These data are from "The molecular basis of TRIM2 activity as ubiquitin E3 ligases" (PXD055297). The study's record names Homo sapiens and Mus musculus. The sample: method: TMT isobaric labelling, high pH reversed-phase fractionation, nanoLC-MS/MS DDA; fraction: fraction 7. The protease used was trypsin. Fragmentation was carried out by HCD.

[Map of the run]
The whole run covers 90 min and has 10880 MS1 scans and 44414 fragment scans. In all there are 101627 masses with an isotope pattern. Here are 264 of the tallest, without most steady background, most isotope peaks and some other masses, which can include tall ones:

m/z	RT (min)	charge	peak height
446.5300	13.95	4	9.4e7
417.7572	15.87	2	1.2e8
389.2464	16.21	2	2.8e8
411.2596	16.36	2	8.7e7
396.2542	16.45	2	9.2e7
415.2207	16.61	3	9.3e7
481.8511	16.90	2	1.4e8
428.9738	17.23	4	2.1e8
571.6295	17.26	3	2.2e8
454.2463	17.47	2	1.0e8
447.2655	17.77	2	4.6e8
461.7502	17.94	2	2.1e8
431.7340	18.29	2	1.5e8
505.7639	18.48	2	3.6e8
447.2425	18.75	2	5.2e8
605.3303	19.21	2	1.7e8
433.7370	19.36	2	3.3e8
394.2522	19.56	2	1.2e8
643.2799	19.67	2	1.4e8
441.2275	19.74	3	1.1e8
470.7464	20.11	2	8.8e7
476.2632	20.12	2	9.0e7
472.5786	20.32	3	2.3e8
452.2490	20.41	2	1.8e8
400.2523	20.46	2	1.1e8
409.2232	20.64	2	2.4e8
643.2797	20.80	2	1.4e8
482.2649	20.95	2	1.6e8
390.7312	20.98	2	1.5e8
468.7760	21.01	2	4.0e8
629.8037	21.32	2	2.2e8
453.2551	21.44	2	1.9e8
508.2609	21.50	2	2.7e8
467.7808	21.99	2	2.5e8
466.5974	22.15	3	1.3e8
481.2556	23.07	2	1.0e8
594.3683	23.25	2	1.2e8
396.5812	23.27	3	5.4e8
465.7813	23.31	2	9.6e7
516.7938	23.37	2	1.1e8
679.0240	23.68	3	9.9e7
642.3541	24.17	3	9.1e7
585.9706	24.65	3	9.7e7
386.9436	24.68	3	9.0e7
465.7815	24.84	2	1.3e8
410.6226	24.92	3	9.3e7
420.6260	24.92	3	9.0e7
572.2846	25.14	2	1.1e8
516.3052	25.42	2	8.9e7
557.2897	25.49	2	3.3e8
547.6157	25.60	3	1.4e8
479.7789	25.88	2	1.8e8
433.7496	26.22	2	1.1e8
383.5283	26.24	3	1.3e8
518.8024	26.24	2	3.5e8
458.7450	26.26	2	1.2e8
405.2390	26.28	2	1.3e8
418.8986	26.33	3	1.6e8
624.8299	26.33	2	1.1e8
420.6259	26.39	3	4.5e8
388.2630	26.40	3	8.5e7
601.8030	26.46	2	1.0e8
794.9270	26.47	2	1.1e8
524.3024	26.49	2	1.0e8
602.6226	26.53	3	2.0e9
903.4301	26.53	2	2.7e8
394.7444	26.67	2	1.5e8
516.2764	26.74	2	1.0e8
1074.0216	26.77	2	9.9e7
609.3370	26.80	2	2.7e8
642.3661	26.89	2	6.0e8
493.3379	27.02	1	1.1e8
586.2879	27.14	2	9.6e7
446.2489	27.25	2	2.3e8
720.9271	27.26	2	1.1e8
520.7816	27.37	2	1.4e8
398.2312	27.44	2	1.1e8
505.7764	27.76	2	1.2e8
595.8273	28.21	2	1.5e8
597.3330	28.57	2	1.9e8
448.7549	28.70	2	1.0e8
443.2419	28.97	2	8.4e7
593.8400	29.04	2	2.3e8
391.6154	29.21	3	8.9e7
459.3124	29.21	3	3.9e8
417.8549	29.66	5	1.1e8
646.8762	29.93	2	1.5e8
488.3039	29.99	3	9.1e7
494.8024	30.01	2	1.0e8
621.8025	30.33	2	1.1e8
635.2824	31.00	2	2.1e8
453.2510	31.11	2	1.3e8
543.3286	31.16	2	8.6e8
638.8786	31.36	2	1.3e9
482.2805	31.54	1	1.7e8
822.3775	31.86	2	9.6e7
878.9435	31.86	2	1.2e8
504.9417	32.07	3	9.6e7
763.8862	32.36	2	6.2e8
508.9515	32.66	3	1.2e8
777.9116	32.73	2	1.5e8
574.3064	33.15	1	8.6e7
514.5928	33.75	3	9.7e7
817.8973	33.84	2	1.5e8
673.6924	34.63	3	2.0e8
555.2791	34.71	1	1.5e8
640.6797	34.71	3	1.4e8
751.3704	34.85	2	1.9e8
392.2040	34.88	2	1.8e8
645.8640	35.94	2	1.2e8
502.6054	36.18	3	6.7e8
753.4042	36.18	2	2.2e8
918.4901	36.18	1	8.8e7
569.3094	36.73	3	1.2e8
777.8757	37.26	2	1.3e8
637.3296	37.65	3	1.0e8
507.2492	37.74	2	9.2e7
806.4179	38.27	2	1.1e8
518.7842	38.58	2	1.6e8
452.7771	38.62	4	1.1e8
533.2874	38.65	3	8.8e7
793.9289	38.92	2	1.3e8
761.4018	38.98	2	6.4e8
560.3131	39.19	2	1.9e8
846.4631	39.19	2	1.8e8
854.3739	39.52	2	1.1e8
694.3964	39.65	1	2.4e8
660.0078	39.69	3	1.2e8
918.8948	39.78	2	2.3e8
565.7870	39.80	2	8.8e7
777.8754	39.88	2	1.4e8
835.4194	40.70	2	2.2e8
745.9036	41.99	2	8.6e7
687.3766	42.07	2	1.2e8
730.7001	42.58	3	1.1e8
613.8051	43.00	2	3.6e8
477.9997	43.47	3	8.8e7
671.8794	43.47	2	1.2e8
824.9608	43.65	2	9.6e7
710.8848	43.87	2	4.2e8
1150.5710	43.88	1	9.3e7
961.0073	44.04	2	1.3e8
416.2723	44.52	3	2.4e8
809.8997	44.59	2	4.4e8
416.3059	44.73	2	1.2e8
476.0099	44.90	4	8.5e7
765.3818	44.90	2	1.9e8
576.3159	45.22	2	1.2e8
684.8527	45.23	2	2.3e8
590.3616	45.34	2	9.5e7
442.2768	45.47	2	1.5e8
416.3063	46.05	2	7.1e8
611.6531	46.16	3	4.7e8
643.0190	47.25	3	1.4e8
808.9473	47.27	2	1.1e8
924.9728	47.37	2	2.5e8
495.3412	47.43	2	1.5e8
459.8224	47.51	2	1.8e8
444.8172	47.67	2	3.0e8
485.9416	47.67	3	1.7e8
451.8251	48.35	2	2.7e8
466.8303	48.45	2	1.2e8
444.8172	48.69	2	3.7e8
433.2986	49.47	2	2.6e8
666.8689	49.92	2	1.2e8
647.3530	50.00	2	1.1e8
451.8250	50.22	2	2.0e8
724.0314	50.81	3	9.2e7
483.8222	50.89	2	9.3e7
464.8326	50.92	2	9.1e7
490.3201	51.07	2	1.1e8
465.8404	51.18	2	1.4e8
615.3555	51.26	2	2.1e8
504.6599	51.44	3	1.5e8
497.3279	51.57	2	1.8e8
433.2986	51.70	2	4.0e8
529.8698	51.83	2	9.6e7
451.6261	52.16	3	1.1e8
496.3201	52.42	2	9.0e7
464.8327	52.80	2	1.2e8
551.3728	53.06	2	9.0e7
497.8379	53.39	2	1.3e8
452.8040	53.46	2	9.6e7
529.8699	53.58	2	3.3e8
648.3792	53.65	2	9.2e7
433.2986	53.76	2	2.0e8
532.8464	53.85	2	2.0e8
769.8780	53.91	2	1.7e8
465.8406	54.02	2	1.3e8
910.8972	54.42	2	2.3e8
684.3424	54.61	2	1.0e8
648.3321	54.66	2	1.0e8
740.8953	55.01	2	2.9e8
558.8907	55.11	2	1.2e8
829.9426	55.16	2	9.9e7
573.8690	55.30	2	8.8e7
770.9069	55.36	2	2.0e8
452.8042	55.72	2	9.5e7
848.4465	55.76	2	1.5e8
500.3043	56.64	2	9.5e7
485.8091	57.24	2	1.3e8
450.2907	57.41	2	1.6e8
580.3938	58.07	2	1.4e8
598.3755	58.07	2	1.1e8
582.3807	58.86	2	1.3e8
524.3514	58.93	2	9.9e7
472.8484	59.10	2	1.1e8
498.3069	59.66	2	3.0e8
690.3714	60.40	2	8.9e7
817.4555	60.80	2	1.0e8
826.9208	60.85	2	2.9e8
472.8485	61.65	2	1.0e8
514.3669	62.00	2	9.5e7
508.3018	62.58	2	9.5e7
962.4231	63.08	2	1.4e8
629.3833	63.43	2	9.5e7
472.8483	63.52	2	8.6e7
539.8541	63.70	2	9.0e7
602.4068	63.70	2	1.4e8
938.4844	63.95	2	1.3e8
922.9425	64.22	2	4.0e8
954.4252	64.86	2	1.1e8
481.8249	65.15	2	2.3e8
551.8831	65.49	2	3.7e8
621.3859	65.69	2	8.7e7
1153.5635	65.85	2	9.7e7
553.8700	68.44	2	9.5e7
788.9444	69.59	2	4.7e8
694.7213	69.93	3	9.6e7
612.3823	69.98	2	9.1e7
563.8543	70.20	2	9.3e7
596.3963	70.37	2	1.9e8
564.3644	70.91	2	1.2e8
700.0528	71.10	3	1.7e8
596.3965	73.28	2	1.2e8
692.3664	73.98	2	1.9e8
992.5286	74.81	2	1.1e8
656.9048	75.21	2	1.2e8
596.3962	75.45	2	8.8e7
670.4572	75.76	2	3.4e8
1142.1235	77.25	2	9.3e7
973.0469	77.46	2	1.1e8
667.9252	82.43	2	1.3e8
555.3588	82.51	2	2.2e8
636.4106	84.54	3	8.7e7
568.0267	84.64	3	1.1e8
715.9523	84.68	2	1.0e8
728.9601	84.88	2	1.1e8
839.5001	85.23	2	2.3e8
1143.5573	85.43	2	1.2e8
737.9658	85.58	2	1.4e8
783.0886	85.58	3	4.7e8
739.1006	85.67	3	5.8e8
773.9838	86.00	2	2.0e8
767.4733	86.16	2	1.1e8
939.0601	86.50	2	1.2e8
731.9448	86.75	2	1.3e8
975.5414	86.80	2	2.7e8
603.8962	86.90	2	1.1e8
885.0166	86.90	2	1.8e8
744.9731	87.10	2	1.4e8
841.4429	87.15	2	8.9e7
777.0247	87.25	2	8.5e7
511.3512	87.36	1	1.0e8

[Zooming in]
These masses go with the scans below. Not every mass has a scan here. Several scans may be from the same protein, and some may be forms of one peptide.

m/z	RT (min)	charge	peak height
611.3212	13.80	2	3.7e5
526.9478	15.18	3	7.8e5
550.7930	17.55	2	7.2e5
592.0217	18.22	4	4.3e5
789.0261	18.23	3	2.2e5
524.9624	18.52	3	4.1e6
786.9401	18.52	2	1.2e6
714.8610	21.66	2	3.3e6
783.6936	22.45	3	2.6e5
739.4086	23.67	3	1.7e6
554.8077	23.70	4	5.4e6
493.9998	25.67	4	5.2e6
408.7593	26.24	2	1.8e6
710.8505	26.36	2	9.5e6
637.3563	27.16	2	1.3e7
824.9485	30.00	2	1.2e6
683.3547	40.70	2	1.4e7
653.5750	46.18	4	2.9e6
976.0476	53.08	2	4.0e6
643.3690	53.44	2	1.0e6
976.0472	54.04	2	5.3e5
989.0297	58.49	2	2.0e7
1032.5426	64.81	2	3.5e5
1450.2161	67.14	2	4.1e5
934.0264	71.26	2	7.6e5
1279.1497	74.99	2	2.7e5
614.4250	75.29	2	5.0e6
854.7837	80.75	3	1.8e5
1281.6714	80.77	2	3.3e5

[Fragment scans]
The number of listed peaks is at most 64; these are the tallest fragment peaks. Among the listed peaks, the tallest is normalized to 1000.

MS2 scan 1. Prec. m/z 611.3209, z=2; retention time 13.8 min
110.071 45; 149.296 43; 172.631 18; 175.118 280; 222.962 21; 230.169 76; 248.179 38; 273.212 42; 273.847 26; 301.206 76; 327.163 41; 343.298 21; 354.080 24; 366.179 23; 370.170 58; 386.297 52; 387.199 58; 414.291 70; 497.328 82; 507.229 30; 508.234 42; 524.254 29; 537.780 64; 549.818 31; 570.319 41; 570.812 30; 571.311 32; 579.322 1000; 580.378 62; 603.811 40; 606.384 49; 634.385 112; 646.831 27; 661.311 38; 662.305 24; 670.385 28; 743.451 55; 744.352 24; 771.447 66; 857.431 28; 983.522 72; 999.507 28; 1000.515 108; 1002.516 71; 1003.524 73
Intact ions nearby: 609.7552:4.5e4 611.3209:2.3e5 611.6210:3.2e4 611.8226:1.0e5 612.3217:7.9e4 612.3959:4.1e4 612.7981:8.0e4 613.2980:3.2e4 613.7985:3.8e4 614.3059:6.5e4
Labelled peaks: 175.118 = y1, 387.199 = y3, 524.254 = y4, 661.311 = y5, 301.206 = b1, 414.291 = b2, 370.170 = y3-NH3, 507.229 = y4-NH3, 744.352 = y6-CH4SO, 857.431 = y7-CH4SO, 497.328 = b3-CH4SO, 634.385 = b4-CH4SO, 771.447 = b5-CH4SO, 983.522 = b7-CH4SO, 273.212 = a1, 386.297 = a2, 579.322 = prec-CH4SO++, 110.071 = immonium H, 230.169 = intact tag
Possible sequences: {"(+229.16)-ALM(+15.99)HHPDR": "99%"}
Protein: DnaJ homolog subfamily C member 7 (Dnajc7, Q9QYI3)

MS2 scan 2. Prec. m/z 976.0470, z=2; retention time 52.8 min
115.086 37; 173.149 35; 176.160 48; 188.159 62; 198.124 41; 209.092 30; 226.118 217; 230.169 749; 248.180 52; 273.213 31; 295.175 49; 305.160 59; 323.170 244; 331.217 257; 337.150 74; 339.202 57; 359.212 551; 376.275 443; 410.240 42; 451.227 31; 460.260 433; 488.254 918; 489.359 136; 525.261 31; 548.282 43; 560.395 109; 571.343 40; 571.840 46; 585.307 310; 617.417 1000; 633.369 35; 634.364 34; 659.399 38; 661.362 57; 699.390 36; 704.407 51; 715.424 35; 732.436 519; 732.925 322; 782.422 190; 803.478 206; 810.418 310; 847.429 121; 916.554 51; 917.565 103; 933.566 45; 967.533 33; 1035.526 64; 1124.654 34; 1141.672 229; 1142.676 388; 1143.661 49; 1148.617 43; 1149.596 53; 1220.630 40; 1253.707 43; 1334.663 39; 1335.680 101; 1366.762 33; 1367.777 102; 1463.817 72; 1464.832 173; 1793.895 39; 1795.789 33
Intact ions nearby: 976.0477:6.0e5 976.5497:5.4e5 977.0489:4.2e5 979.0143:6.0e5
Labelled peaks: 376.275 = y1, 489.359 = y2, 560.395 = y3, 617.417 = y4, 732.436 = y5, 803.478 = y6, 916.554 = y7, 1141.672 = y9, 571.343 = y9++, 359.212 = b1, 488.254 = b2, 585.307 = b3, 810.418 = b5, 1035.526 = b7, 1148.617 = b8, 1334.663 = b10, 715.424 = y5-NH3, 1124.654 = y9-NH3, 331.217 = a1, 460.260 = a2, 782.422 = a5, 967.533 = prec-NH3++, 198.124 = internal PQ-CO, 226.118 = internal PQ, 323.170 = internal PPQ, 339.202 = internal PQL, 410.240 = internal PQLA, 451.227 = internal PQPQ, 525.261 = internal PQLAN(+0.98), 548.282 = internal PPQPQ, 661.362 = internal PPQPQL, 230.169 = intact tag, 571.840 = y9++ isotope
Possible sequences: {"(+229.16)-EEPPQPQLAN(+0.98)GALK(+229.16)": "99%"}
Protein: GEL complex subunit OPTI (Rab5if, Q9CQT9)

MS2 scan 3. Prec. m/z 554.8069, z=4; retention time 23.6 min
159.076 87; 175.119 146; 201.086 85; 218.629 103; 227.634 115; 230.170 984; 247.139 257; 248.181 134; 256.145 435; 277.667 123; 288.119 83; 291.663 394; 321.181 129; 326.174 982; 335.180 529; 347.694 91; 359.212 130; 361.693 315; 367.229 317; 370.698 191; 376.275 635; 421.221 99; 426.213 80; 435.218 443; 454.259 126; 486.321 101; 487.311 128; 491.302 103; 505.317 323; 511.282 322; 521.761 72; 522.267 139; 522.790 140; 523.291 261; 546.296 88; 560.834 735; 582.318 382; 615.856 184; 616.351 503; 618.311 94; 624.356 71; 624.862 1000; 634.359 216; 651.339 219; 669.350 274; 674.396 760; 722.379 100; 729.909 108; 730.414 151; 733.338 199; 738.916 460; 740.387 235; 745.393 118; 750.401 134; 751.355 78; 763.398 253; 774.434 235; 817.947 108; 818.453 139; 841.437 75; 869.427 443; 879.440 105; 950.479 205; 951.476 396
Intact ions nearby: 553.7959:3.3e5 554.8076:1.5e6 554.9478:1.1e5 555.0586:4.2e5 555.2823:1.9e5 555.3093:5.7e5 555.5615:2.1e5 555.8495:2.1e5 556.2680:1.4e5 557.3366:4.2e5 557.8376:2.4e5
Labelled peaks: 376.275 = y1, 505.317 = y2, 634.359 = y3, 763.398 = y4, 560.834 = y5++, 624.862 = y6++, 674.396 = y7++, 738.916 = y8++, 774.434 = y9++, 817.947 = y10++, 367.229 = b1, 454.259 = b2, 227.634 = b2++, 511.282 = b3, 256.145 = b3++, 582.318 = b4, 291.663 = b4++, 669.350 = b5, 335.180 = b5++, 740.387 = b6, 370.698 = b6++, 869.427 = b7, 435.218 = b7++, 487.311 = y2-H2O, 616.351 = y3-H2O, 745.393 = y4-H2O, 615.856 = y6-H2O++, 729.909 = y8-H2O++, 218.629 = b2-H2O++, 247.139 = b3-H2O++, 651.339 = b5-H2O, 326.174 = b5-H2O++, 722.379 = b6-H2O, 361.693 = b6-H2O++, 426.213 = b7-H2O++, 950.479 = b8-H2O, 841.437 = a7, 159.076 = internal AS, 201.086 = internal AE, 288.119 = internal SAE, 486.321 = internal QK(+229.16), 230.170 = intact tag, 730.414 = y8-H2O++ isotope, 818.453 = y10++ isotope
Possible sequences: {"(+229.16)-HSGASAEVQK(+229.16)EEEK(+229.16)": "99%"}
Protein: DnaJ homolog subfamily C member 7 (Dnajc7, Q9QYI3)

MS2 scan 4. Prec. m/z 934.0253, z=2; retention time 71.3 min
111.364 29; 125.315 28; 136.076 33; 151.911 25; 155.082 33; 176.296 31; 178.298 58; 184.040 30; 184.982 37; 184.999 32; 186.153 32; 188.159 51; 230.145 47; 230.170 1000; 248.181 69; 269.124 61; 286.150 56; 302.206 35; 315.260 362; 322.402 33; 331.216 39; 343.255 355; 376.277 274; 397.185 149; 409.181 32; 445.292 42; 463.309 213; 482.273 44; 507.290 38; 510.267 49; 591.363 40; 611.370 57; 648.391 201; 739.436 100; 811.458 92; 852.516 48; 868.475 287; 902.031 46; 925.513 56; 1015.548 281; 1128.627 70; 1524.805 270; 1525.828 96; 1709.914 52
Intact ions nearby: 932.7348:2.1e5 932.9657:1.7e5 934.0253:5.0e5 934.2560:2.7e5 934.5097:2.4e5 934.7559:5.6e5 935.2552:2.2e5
Labelled peaks: 376.277 = y1, 463.309 = y2, 591.363 = y3, 648.391 = y4, 811.458 = y5, 868.475 = y6, 1015.548 = y7, 1128.627 = y8, 1524.805 = y12, 343.255 = b1, 611.370 = b4, 739.436 = b5, 852.516 = b6, 315.260 = a1, 925.513 = prec-NH3++, 155.082 = internal PG, 269.124 = internal PGN, 397.185 = internal PGNQ, 510.267 = internal PGNQI, 136.076 = immonium Y, 230.170 = intact tag
Possible sequences: {"(+229.16)-LPGNQIFGYGQSK(+229.16)": "99%"}
Protein: RNA binding motif protein 6 (Rbm6, S4R1W5)

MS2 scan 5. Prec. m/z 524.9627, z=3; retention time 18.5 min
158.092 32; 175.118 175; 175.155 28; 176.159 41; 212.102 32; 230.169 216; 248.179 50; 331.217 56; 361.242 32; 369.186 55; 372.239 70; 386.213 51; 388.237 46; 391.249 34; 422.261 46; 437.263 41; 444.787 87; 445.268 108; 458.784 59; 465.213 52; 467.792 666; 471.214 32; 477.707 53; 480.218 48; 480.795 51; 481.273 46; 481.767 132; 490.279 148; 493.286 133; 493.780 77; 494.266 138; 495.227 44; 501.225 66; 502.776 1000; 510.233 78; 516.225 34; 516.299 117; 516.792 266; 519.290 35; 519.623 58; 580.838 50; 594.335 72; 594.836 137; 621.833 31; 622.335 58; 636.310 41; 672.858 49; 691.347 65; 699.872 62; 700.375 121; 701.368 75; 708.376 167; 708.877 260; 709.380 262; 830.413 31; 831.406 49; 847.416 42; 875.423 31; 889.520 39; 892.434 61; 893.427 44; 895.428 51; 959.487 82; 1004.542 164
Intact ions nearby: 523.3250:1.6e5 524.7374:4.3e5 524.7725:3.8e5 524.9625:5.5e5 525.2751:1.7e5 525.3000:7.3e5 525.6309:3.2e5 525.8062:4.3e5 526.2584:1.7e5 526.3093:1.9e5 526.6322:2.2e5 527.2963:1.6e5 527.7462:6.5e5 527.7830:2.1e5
Labelled peaks: 175.118 = y1, 386.213 = y3, 372.239 = y4++, 621.833 = y9++, 331.217 = b1, 388.237 = b2, 701.368 = b5, 830.413 = b6, 594.335 = b7++, 158.092 = y1-NH3, 369.186 = y3-NH3, 519.290 = prec-NH3+++, 230.169 = intact tag, 519.623 = prec-NH3+++ isotope
Possible sequences: {"(+229.16)-TGPSEEK(+229.16)PNR": "90%"}
Protein: RNA binding motif protein 6 (Rbm6, S4R1W5)

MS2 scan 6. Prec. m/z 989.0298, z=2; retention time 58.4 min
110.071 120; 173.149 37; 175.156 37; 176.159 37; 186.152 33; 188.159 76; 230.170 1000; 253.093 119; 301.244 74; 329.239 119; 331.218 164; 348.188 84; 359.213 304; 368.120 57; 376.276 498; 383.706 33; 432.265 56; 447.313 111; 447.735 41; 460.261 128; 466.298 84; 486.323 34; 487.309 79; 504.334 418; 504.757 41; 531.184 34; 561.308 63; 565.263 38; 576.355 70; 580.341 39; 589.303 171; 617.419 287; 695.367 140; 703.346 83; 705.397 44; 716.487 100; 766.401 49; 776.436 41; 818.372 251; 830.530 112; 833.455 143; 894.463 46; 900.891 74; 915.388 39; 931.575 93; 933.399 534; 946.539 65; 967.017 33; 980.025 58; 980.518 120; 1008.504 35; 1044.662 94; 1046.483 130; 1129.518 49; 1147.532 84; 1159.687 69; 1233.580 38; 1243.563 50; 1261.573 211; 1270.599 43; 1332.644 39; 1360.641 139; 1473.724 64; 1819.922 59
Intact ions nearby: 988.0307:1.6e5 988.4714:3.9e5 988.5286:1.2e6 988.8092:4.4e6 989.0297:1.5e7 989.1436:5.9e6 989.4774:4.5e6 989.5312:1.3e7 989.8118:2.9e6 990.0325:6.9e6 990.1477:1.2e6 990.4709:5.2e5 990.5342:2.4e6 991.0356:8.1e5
Labelled peaks: 376.276 = y1, 504.334 = y2, 617.419 = y3, 716.487 = y4, 830.530 = y5, 931.575 = y6, 1044.662 = y7, 1159.687 = y8, 359.213 = b1, 460.261 = b2, 589.303 = b3, 703.346 = b4, 818.372 = b5, 933.399 = b6, 1046.483 = b7, 1147.532 = b8, 1261.573 = b9, 1360.641 = b10, 1473.724 = b11, 486.323 = y2-H2O, 487.309 = y2-NH3, 915.388 = b6-H2O, 1129.518 = b8-H2O, 1243.563 = b9-H2O, 331.218 = a1, 432.265 = a2, 561.308 = a3, 1233.580 = a9, 1332.644 = a10, 980.025 = prec-H2O++, 980.518 = prec-NH3++, 230.170 = intact tag
Possible sequences: {"(+229.16)-ETENDDLTNVIQK(+229.16)": "99%"}
Protein: Importin-7 (Ipo7, Q9EPL8)

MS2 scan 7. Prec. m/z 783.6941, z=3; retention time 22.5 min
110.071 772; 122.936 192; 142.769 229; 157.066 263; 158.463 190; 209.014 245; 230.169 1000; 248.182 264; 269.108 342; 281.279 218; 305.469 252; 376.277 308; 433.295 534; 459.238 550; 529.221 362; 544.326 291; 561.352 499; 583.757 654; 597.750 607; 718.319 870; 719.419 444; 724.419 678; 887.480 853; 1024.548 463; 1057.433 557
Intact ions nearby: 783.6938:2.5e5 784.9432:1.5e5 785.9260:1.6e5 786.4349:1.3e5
Labelled peaks: 376.277 = y1, 433.295 = y2, 561.352 = y3, 724.419 = y4, 887.480 = y5, 1024.548 = y6, 459.238 = b2, 718.319 = b5, 1057.433 = b8, 529.221 = b8++, 597.750 = b9++, 544.326 = y3-NH3, 269.108 = internal HM, 110.071 = immonium H, 230.169 = intact tag
Possible sequences: {"(+229.16)-NDSGDHSDHMHYYQGK(+229.16)": "99%"}
Protein: RNA binding motif protein 6 (Rbm6, S4R1W5)

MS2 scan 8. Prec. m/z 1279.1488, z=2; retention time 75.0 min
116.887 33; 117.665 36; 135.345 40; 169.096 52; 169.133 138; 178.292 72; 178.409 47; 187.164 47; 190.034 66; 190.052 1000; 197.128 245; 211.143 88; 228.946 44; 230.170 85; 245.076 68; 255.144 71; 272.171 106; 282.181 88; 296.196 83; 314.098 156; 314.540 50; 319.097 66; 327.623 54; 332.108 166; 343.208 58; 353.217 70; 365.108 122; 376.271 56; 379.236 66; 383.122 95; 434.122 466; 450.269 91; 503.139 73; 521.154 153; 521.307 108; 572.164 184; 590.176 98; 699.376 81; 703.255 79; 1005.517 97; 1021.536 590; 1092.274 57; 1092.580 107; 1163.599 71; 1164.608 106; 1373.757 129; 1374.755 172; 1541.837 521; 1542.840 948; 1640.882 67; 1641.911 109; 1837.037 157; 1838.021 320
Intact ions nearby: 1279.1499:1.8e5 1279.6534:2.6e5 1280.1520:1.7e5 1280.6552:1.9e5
Labelled peaks: 272.171 = y2, 343.208 = y3, 699.376 = y7, 1021.536 = y11, 1092.580 = y12, 1163.599 = y13, 1373.757 = y15, 1541.837 = y17, 1640.882 = y18, 1837.037 = y20, 190.052 = b1, 319.097 = b2, 434.122 = b3, 521.154 = b4, 255.144 = y2-NH3, 503.139 = b4-H2O, 590.176 = b5-H2O, 703.255 = b6-H2O, 169.096 = internal PA, 169.133 = internal PV-CO, 197.128 = internal PV, 211.143 = internal LP, 245.076 = internal ED, 282.181 = internal API, 296.196 = internal PVV, 314.098 = internal EDS-H2O, 332.108 = internal EDS, 353.217 = internal APIA, 379.236 = internal PAPI, 450.269 = internal PAPIA, 521.307 = internal PAPIAA, 1374.755 = y15 isotope, 1542.840 = y17 isotope
Possible sequences: {"(+42.01)-M(+15.99)EDSSLPVVPAPIAAPGPAPSATAPR": "99%"}
Protein: Flt3-interacting zinc finger protein 1 (Fiz1, Q9WTJ4)

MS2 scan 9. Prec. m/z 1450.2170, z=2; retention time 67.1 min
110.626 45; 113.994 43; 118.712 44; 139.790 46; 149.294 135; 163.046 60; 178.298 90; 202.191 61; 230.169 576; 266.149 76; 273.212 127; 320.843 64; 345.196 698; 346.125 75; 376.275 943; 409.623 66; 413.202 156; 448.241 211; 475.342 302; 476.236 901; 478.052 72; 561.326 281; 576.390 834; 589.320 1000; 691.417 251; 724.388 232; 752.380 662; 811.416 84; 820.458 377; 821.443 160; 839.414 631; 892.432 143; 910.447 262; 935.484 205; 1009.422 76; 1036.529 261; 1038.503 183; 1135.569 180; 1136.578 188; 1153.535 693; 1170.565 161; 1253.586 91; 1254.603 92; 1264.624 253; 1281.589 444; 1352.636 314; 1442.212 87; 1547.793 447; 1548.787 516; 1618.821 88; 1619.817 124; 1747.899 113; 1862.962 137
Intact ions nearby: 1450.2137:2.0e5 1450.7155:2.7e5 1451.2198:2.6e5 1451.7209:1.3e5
Labelled peaks: 376.275 = y1, 475.342 = y2, 576.390 = y3, 691.417 = y4, 820.458 = y5, 935.484 = y6, 1036.529 = y7, 1547.793 = y12, 1618.821 = y13, 345.196 = b1, 476.236 = b2, 589.320 = b3, 752.380 = b4, 839.414 = b5, 910.447 = b6, 1038.503 = b7, 1153.535 = b8, 1281.589 = b9, 1352.636 = b10, 892.432 = b6-H2O, 448.241 = a2, 561.326 = a3, 724.388 = a4, 811.416 = a5, 346.125 = internal TDE, 413.202 = internal PSVE, 230.169 = intact tag, 1548.787 = y12 isotope, 1619.817 = y13 isotope
Possible sequences: {"(+229.16)-DMLYSAQDQAPSVEVTDEDTVK(+229.16)": "99%"}
Protein: Solute carrier family 53 member 1 (Xpr1, Q9Z0U0)

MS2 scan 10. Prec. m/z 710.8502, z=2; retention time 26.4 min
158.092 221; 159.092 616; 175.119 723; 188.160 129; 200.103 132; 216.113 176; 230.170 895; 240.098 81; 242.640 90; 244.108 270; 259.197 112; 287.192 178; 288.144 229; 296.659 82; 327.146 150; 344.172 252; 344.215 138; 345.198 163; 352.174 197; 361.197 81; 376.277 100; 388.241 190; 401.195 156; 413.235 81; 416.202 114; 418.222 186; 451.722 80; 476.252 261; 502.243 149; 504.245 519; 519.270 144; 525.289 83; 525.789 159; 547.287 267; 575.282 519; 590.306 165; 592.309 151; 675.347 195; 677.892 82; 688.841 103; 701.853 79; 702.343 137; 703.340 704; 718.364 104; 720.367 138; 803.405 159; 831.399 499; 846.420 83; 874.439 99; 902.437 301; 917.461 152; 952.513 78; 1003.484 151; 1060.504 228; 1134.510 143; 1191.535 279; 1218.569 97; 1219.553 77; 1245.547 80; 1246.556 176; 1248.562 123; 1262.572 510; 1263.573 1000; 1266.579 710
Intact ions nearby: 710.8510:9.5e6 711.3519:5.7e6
Labelled peaks: 175.119 = y1, 361.197 = y2, 418.222 = y3, 519.270 = y4, 590.306 = y5, 718.364 = y6, 846.420 = y7, 917.461 = y8, 1134.510 = y10, 287.192 = b1, 344.215 = b2, 504.245 = b3, 575.282 = b4, 703.340 = b5, 831.399 = b6, 902.437 = b7, 1003.484 = b8, 1060.504 = b9, 158.092 = y1-NH3, 344.172 = y2-NH3, 401.195 = y3-NH3, 502.243 = y4-NH3, 259.197 = a1, 476.252 = a3, 547.287 = a4, 675.347 = a5, 803.405 = a6, 874.439 = a7, 701.853 = prec-H2O++, 702.343 = prec-NH3++, 200.103 = internal AQ, 216.113 = internal GW-CO, 244.108 = internal GW, 159.092 = immonium W, 230.170 = intact tag
Possible sequences: {"(+229.16)-GGC(+57.02)AQQATGWR": "99%"}
Protein: RNA binding motif protein 6 (Rbm6, S4R1W5)

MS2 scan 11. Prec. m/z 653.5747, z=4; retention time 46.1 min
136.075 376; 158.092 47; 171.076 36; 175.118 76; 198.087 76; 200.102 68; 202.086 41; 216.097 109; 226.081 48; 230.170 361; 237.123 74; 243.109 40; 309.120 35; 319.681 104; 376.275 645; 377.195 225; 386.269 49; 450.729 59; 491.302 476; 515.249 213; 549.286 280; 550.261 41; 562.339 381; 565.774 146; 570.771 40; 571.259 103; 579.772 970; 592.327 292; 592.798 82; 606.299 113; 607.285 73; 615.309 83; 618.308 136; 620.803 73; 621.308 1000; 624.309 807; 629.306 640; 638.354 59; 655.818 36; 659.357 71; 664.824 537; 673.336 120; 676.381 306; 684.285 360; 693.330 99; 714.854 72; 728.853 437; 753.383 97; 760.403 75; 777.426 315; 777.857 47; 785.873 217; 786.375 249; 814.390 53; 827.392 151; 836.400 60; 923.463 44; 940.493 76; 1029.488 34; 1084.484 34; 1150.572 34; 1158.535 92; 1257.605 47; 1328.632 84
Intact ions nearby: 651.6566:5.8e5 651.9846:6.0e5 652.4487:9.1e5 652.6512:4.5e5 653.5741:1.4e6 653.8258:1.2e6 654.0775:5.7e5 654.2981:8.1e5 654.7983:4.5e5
Labelled peaks: 376.275 = y1, 491.302 = y2, 562.339 = y3, 676.381 = y4, 777.426 = y5, 940.493 = y6, 386.269 = b1, 638.354 = b3, 319.681 = b3++, 753.383 = b4, 377.195 = b4++, 450.729 = b5++, 1029.488 = b6, 515.249 = b6++, 1158.535 = b7, 579.772 = b7++, 1257.605 = b8, 629.306 = b8++, 1328.632 = b9, 664.824 = b9++, 728.853 = b10++, 785.873 = b11++, 836.400 = b12++, 659.357 = y4-NH3, 760.403 = y5-NH3, 923.463 = y6-NH3, 570.771 = b7-H2O++, 571.259 = b7-NH3++, 655.818 = b9-H2O++, 827.392 = b12-H2O++, 198.087 = internal NT-H2O, 200.102 = internal AQ, 216.097 = internal NT, 243.109 = internal QN, 136.075 = immonium Y, 230.170 = intact tag, 786.375 = b11++ isotope
Possible sequences: {"(+229.16)-RHDDFEEVAQNTYTNADK(+229.16)": "99%"}
Protein: Kalirin (Kalrn, A2CG49)

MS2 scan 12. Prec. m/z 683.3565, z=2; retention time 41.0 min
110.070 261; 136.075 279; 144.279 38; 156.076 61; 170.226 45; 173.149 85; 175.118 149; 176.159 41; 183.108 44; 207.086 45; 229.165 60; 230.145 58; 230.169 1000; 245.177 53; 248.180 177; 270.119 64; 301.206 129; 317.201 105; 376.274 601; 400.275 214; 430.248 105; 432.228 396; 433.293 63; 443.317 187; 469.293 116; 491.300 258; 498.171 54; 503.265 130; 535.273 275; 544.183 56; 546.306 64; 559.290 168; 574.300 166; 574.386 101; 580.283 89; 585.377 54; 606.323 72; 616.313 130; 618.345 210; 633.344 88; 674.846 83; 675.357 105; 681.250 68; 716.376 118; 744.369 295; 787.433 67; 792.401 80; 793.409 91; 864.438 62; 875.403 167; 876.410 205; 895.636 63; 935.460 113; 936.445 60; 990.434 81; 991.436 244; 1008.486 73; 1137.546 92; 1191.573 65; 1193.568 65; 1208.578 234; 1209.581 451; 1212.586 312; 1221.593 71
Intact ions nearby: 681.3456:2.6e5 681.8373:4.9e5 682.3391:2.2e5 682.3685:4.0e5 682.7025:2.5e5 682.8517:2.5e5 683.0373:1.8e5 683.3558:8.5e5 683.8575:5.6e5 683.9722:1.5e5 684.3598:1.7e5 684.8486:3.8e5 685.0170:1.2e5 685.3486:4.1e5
Labelled peaks: 376.274 = y1, 491.300 = y2, 606.323 = y3, 792.401 = y4, 317.201 = b1, 432.228 = b2, 503.265 = b3, 574.300 = b4, 875.403 = b6, 990.434 = b7, 546.306 = a4, 674.846 = prec-NH3++, 230.169 = intact tag
Possible sequences: {"(+229.16)-SDAAWDDK(+229.16)": "95%"}
Protein: GEL complex subunit OPTI (Rab5if, Q9CQT9)

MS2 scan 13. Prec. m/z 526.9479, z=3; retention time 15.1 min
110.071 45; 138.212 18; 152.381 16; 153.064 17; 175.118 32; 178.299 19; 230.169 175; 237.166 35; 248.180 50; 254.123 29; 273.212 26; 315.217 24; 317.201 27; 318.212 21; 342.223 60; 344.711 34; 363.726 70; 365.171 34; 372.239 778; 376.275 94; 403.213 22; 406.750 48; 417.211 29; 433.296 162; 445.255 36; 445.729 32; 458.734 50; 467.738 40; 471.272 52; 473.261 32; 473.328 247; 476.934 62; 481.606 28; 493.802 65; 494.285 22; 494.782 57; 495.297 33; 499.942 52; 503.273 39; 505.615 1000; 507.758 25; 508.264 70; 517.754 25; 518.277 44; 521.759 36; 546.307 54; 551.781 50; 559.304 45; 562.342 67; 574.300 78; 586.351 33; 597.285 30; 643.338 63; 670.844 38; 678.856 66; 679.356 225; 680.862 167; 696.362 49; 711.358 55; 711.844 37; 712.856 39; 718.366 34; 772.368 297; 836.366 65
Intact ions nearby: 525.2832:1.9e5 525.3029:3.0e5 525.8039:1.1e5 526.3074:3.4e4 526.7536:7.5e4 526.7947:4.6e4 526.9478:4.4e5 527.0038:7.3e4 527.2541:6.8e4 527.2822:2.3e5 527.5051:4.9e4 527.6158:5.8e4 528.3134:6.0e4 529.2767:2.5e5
Labelled peaks: none
Possible sequences: unassigned

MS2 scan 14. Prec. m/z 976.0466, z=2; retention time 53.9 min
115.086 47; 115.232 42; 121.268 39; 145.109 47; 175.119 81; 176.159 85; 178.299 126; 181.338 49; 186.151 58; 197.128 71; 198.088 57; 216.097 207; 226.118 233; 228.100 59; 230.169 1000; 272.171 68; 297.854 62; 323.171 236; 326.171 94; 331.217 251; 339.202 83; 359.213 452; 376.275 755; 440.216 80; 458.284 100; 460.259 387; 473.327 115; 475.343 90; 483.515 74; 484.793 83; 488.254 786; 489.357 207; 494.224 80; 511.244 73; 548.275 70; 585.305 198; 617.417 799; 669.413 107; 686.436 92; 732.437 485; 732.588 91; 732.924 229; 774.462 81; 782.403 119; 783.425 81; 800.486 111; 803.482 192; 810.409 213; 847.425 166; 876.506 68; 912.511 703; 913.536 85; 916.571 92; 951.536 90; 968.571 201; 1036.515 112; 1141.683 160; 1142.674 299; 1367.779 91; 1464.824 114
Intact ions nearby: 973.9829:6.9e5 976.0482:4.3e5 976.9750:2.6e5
The same precursor as scan 2. The peaks in common include that scan's b5, y1, y2, y4, y5, y6, y7 and y9.
Labelled peaks: 376.275 = y1, 489.357 = y2, 617.417 = y4, 732.437 = y5, 803.482 = y6, 916.571 = y7, 1141.683 = y9, 359.213 = b1, 488.254 = b2, 585.305 = b3, 810.409 = b5, 331.217 = a1, 460.259 = a2, 226.118 = internal PQ, 323.171 = internal PPQ, 339.202 = internal PQL, 230.169 = intact tag
Possible sequences: {"(+229.16)-EEPPQPQLAN(+0.98)GALK(+229.16)": "99%"}
Protein: GEL complex subunit OPTI (Rab5if, Q9CQT9)

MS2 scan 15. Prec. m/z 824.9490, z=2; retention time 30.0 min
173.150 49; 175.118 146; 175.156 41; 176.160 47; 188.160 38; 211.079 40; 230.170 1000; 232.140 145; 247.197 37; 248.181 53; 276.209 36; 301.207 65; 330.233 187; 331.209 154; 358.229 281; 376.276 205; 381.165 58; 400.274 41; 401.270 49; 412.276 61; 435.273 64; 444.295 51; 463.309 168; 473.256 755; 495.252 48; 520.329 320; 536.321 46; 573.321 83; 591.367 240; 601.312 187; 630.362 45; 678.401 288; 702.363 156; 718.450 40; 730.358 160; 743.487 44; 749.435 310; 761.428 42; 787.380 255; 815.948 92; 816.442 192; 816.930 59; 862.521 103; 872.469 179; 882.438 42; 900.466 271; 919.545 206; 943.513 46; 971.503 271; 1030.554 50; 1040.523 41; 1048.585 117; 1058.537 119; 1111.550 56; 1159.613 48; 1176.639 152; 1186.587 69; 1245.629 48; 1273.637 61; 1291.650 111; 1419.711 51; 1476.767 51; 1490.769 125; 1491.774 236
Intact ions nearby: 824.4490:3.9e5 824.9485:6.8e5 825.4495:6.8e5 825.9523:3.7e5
Labelled peaks: 376.276 = y1, 463.309 = y2, 520.329 = y3, 591.367 = y4, 678.401 = y5, 749.435 = y6, 862.521 = y7, 919.545 = y8, 1048.585 = y9, 1176.639 = y10, 358.229 = b1, 473.256 = b2, 601.312 = b3, 730.358 = b4, 787.380 = b5, 900.466 = b6, 971.503 = b7, 1058.537 = b8, 1186.587 = b10, 1273.637 = b11, 1159.613 = y10-NH3, 1040.523 = b8-H2O, 1111.550 = b9-H2O, 330.233 = a1, 573.321 = a3, 702.363 = a4, 872.469 = a6, 1245.629 = a11, 815.948 = prec-H2O++, 816.442 = prec-NH3++, 230.170 = intact tag
Possible sequences: {"(+229.16)-QDQEGLASAGSK(+229.16)": "99%"}
Protein: Family with sequence similarity 171, member A1 (Fam171a1, A2ATK9)

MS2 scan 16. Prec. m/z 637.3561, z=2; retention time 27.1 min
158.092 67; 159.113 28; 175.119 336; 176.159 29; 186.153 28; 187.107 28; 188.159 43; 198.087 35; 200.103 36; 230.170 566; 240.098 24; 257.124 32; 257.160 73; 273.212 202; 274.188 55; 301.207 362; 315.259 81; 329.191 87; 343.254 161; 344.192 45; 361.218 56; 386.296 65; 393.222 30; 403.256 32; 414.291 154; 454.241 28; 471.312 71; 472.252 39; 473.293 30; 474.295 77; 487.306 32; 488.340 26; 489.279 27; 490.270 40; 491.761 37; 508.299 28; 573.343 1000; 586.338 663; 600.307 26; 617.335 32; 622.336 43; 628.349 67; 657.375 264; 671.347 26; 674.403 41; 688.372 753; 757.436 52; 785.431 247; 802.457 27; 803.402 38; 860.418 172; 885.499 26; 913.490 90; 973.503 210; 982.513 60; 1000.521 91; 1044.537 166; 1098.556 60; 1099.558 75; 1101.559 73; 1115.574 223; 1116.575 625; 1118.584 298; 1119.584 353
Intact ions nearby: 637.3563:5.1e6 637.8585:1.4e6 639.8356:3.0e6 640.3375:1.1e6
Labelled peaks: 175.119 = y1, 274.188 = y2, 361.218 = y3, 489.279 = y4, 617.335 = y5, 688.372 = y6, 803.402 = y7, 860.418 = y8, 973.503 = y9, 301.207 = b1, 414.291 = b2, 471.312 = b3, 586.338 = b4, 657.375 = b5, 785.431 = b6, 913.490 = b7, 1000.521 = b8, 158.092 = y1-NH3, 257.160 = y2-NH3, 344.192 = y3-NH3, 472.252 = y4-NH3, 600.307 = y5-NH3, 671.347 = y6-NH3, 982.513 = b8-H2O, 273.212 = a1, 386.296 = a2, 757.436 = a6, 885.499 = a7, 628.349 = prec-H2O++, 159.113 = internal SV-CO, 187.107 = internal SV, 200.103 = internal AQ, 257.124 = internal QQ, 230.170 = intact tag
Possible sequences: {"(+229.16)-ALGDAQQSVR": "99%"}
Protein: DnaJ homolog subfamily C member 7 (Dnajc7, Q9QYI3)

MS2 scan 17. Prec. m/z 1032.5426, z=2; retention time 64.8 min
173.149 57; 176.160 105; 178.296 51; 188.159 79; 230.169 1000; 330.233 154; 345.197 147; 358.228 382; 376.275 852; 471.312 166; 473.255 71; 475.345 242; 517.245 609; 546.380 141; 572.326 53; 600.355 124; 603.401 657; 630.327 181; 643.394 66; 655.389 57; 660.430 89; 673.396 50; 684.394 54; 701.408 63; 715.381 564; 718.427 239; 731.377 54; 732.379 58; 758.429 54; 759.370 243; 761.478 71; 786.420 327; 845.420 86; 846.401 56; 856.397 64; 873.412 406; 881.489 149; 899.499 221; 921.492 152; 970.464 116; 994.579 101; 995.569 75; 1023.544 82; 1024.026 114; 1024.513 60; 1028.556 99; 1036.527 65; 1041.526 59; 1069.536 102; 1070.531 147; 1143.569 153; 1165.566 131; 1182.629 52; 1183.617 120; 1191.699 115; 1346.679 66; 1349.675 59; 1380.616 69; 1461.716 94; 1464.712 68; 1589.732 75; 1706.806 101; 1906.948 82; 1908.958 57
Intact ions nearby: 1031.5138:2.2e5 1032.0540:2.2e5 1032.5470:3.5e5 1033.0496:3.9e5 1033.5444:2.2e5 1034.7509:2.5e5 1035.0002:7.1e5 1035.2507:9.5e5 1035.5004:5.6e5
Labelled peaks: 376.275 = y1, 475.345 = y2, 546.380 = y3, 660.430 = y4, 761.478 = y5, 921.492 = y6, 1036.527 = y7, 1165.566 = y8, 1349.675 = y10, 1464.712 = y11, 358.228 = b1, 471.312 = b2, 600.355 = b3, 715.381 = b4, 786.420 = b5, 899.499 = b6, 1028.556 = b7, 1143.569 = b8, 1589.732 = b12, 643.394 = y4-NH3, 845.420 = y13-NH3++, 881.489 = b6-H2O, 330.233 = a1, 758.429 = a5, 1023.544 = prec-H2O++, 1024.026 = prec-NH3++, 230.169 = intact tag
Possible sequences: {"(+229.16)-QLEDAIEDC(+57.02)TNAVK(+229.16)": "90%"}
Protein: DnaJ homolog subfamily C member 7 (Dnajc7, Q9QYI3)

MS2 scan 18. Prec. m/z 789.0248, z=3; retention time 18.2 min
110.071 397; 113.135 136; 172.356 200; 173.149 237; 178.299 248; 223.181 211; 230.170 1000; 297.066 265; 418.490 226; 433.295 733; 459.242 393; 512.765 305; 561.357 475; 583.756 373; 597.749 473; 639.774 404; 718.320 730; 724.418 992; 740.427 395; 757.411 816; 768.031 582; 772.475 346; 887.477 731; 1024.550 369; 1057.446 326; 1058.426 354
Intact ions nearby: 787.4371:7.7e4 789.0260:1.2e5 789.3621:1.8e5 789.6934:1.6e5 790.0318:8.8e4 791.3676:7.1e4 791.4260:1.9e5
Against scan 7, this peptide measures about 15.99 Da heavier. Recurring here: scan 7's b5, b8, b9++, y2, y3, y4, y5 and y6.
Labelled peaks: 433.295 = y2, 561.357 = y3, 724.418 = y4, 887.477 = y5, 1024.550 = y6, 512.765 = y6++, 459.242 = b2, 718.320 = b5, 1057.446 = b8, 597.749 = b9++, 110.071 = immonium H, 230.170 = intact tag
Possible sequences: {"(+229.16)-NDSGDHSDHM(+15.99)HYYQGK(+229.16)": "99%"}
Protein: RNA binding motif protein 6 (Rbm6, S4R1W5)

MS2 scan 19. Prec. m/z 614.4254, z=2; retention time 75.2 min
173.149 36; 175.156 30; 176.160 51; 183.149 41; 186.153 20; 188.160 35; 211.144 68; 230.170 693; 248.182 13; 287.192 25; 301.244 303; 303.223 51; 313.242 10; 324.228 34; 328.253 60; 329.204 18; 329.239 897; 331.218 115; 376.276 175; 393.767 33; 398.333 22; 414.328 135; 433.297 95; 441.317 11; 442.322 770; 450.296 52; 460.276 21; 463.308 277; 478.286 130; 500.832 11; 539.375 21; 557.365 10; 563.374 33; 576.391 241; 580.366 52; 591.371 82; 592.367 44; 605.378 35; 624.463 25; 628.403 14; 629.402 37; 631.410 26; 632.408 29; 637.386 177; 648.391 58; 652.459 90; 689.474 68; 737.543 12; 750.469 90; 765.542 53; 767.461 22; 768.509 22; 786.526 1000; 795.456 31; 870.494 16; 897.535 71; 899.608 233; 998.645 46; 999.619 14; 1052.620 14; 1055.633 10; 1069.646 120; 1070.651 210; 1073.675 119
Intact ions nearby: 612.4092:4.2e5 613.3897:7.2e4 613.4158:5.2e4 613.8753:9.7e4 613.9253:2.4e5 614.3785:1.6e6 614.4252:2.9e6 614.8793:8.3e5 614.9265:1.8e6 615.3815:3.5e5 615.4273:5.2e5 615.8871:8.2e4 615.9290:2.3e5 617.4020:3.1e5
Labelled peaks: 376.276 = y1, 463.308 = y2, 576.391 = y3, 689.474 = y4, 786.526 = y5, 393.767 = y5++, 899.608 = y6, 329.239 = b1, 442.322 = b2, 539.375 = b3, 652.459 = b4, 765.542 = b5, 301.244 = a1, 414.328 = a2, 624.463 = a4, 737.543 = a5, 183.149 = internal IP-CO, 211.144 = internal IP, 324.228 = internal IPL, 230.170 = intact tag
Possible sequences: {"(+229.16)-VIPLISK(+229.16)": "45%", "(+229.16)-VIPLLSK(+229.16)": "45%", "(+229.16)-VIPIISK(+229.16)": "10%"}
I/L variants: identical fragment masses.
Protein: Kalirin (Kalrn, A2CG49) (or a close relative)

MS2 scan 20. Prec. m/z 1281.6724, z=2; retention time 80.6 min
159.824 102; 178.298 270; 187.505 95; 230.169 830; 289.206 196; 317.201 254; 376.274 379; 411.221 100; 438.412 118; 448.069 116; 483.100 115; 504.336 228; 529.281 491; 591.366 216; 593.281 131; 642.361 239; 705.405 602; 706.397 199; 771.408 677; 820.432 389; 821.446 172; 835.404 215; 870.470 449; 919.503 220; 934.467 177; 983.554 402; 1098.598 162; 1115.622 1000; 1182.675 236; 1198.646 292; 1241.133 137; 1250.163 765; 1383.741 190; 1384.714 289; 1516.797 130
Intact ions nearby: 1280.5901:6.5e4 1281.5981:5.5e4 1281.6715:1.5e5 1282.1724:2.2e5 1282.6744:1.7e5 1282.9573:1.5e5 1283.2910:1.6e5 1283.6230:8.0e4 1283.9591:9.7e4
Labelled peaks: 376.274 = y1, 504.336 = y2, 591.366 = y3, 705.405 = y4, 820.432 = y5, 919.503 = y6, 1115.622 = y8, 317.201 = b1, 593.281 = b3, 835.404 = b5, 934.467 = b6, 1098.598 = y8-NH3, 529.281 = b3-CH4SO, 642.361 = b4-CH4SO, 771.408 = b5-CH4SO, 870.470 = b6-CH4SO, 983.554 = b7-CH4SO, 289.206 = a1, 411.221 = internal DPVV, 230.169 = intact tag
Possible sequences: {"(+229.16)-SM(+15.99)EIEVLVDADPVVDNSQK(+229.16)": "99%"}
Protein: Cytosolic acyl coenzyme A thioester hydrolase (Acot7, Q91V12)

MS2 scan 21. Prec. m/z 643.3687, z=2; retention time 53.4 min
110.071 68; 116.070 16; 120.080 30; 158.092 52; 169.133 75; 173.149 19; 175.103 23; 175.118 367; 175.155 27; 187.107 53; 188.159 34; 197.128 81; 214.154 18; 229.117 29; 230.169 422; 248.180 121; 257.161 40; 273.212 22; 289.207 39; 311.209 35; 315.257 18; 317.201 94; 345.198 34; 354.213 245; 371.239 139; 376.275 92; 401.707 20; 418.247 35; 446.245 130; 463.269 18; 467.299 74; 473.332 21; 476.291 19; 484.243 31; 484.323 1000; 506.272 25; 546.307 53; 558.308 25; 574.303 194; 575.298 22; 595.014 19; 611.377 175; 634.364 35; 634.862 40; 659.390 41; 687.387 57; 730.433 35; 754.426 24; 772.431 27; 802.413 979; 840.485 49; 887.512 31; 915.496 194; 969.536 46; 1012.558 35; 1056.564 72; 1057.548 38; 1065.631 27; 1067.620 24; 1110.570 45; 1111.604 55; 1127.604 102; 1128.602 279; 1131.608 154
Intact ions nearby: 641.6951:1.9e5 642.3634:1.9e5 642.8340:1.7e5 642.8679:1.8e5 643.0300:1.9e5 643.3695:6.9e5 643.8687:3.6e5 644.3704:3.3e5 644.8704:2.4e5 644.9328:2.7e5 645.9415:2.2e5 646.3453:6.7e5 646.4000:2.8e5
Labelled peaks: 175.118 = y1, 371.239 = y3, 484.323 = y4, 840.485 = y7, 969.536 = y8, 317.201 = b1, 446.245 = b2, 574.303 = b3, 687.387 = b4, 802.413 = b5, 915.496 = b6, 1012.558 = b7, 158.092 = y1-NH3, 257.161 = y2-NH3, 354.213 = y3-NH3, 467.299 = y4-NH3, 289.207 = a1, 418.247 = a2, 546.307 = a3, 659.390 = a4, 634.364 = prec-H2O++, 169.133 = internal PV-CO, 197.128 = internal PV, 229.117 = internal LD, 230.169 = intact tag, 634.862 = prec-H2O++ isotope
Possible sequences: {"(+229.16)-SEQLDLPVR": "99%"}
Protein: Importin-7 (Ipo7, Q9EPL8)

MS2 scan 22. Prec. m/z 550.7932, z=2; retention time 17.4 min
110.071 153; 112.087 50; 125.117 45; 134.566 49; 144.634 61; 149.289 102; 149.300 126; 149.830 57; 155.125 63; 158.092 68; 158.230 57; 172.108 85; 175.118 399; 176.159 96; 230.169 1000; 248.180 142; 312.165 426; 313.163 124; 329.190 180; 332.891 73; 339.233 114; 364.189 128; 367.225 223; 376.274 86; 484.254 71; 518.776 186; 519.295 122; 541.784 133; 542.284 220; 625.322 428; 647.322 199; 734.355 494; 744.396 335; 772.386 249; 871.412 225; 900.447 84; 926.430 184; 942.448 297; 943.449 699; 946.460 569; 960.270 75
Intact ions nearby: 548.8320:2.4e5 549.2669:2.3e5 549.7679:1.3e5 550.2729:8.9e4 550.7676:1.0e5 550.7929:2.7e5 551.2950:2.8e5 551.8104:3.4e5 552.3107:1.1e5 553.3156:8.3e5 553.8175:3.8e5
Labelled peaks: 175.118 = y1, 329.190 = y3, 647.322 = y6, 734.355 = y7, 367.225 = b1, 625.322 = b4, 313.163 = b4++, 772.386 = b5, 158.092 = y1-NH3, 312.165 = y3-NH3, 339.233 = a1, 744.396 = a5, 541.784 = prec-H2O++, 110.071 = immonium H, 112.087 = immonium R-NH3, 230.169 = intact tag
Possible sequences: {"(+229.16)-HSGNFPGR": "95%"}
Protein: RNA binding motif protein 6 (Rbm6, S4R1W5)

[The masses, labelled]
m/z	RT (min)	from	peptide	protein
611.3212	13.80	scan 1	(+229.16)-ALM(+15.99)HHPDR	Dnajc7
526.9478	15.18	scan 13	unlabelled	-
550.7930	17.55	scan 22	(+229.16)-HSGNFPGR	Rbm6
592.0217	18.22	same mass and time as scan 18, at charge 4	(+229.16)-NDSGDHSDHM(+15.99)HYYQGK(+229.16)	Rbm6
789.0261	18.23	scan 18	(+229.16)-NDSGDHSDHM(+15.99)HYYQGK(+229.16)	Rbm6
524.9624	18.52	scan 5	(+229.16)-TGPSEEK(+229.16)PNR	Rbm6
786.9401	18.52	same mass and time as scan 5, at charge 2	(+229.16)-TGPSEEK(+229.16)PNR	Rbm6
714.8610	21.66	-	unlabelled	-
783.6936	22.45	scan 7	(+229.16)-NDSGDHSDHMHYYQGK(+229.16)	Rbm6
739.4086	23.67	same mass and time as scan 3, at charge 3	(+229.16)-HSGASAEVQK(+229.16)EEEK(+229.16)	Dnajc7
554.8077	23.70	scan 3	(+229.16)-HSGASAEVQK(+229.16)EEEK(+229.16)	Dnajc7
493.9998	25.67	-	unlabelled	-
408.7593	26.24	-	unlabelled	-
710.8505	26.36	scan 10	(+229.16)-GGC(+57.02)AQQATGWR	Rbm6
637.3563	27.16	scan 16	(+229.16)-ALGDAQQSVR	Dnajc7
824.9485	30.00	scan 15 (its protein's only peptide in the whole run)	(+229.16)-QDQEGLASAGSK(+229.16)	Fam171a1 (rests on one peptide)
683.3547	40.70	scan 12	(+229.16)-SDAAWDDK(+229.16)	Rab5if
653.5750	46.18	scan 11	(+229.16)-RHDDFEEVAQNTYTNADK(+229.16)	Kalrn
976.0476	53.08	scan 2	(+229.16)-EEPPQPQLAN(+0.98)GALK(+229.16)	Rab5if
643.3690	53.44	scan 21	(+229.16)-SEQLDLPVR	Ipo7
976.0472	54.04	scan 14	(+229.16)-EEPPQPQLAN(+0.98)GALK(+229.16)	Rab5if
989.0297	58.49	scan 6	(+229.16)-ETENDDLTNVIQK(+229.16)	Ipo7
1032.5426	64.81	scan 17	(+229.16)-QLEDAIEDC(+57.02)TNAVK(+229.16)	Dnajc7
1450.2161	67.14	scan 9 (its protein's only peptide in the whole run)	(+229.16)-DMLYSAQDQAPSVEVTDEDTVK(+229.16)	Xpr1 (rests on one peptide)
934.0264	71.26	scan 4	(+229.16)-LPGNQIFGYGQSK(+229.16)	Rbm6
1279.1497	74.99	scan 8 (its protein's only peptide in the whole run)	(+42.01)-M(+15.99)EDSSLPVVPAPIAAPGPAPSATAPR	Fiz1 (rests on one peptide)
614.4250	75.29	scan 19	(+229.16)-VIPLISK(+229.16) (I or L uncertain)	Kalrn (or a close relative)
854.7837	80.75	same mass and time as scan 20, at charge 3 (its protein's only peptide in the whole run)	(+229.16)-SM(+15.99)EIEVLVDADPVVDNSQK(+229.16)	Acot7 (rests on one peptide)
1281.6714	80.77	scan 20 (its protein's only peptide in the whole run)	(+229.16)-SM(+15.99)EIEVLVDADPVVDNSQK(+229.16)	Acot7 (rests on one peptide)

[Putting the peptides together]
- Scans 1, 3, 16 and 17: 4 peptides of DnaJ homolog subfamily C member 7 (Dnajc7, Q9QYI3). These scans cover residues 81-90, 309-322 and 405-426 of its 494 residues.
- Scans 2, 12 and 14: 2 peptides of GEL complex subunit OPTI (Rab5if, Q9CQT9). These scans cover residues 8-21 and 31-38 of its 129 residues.
- Scans 4, 5, 7, 10, 18 and 22: 5 peptides of RNA binding motif protein 6 (Rbm6, S4R1W5). These scans cover residues 43-50, 413-425, 447-456, 741-756 and 1050-1060 of its 1118 residues.
- Scans 6 and 21: 2 peptides of Importin-7 (Ipo7, Q9EPL8). These scans cover residues 45-53 and 552-564 of its 1038 residues.
- Scans 11 and 19: 2 peptides of Kalirin (Kalrn, A2CG49). These scans cover residues 561-578 and 1021-1027 of its 2964 residues. 1 of the peptides could also come from a close relative.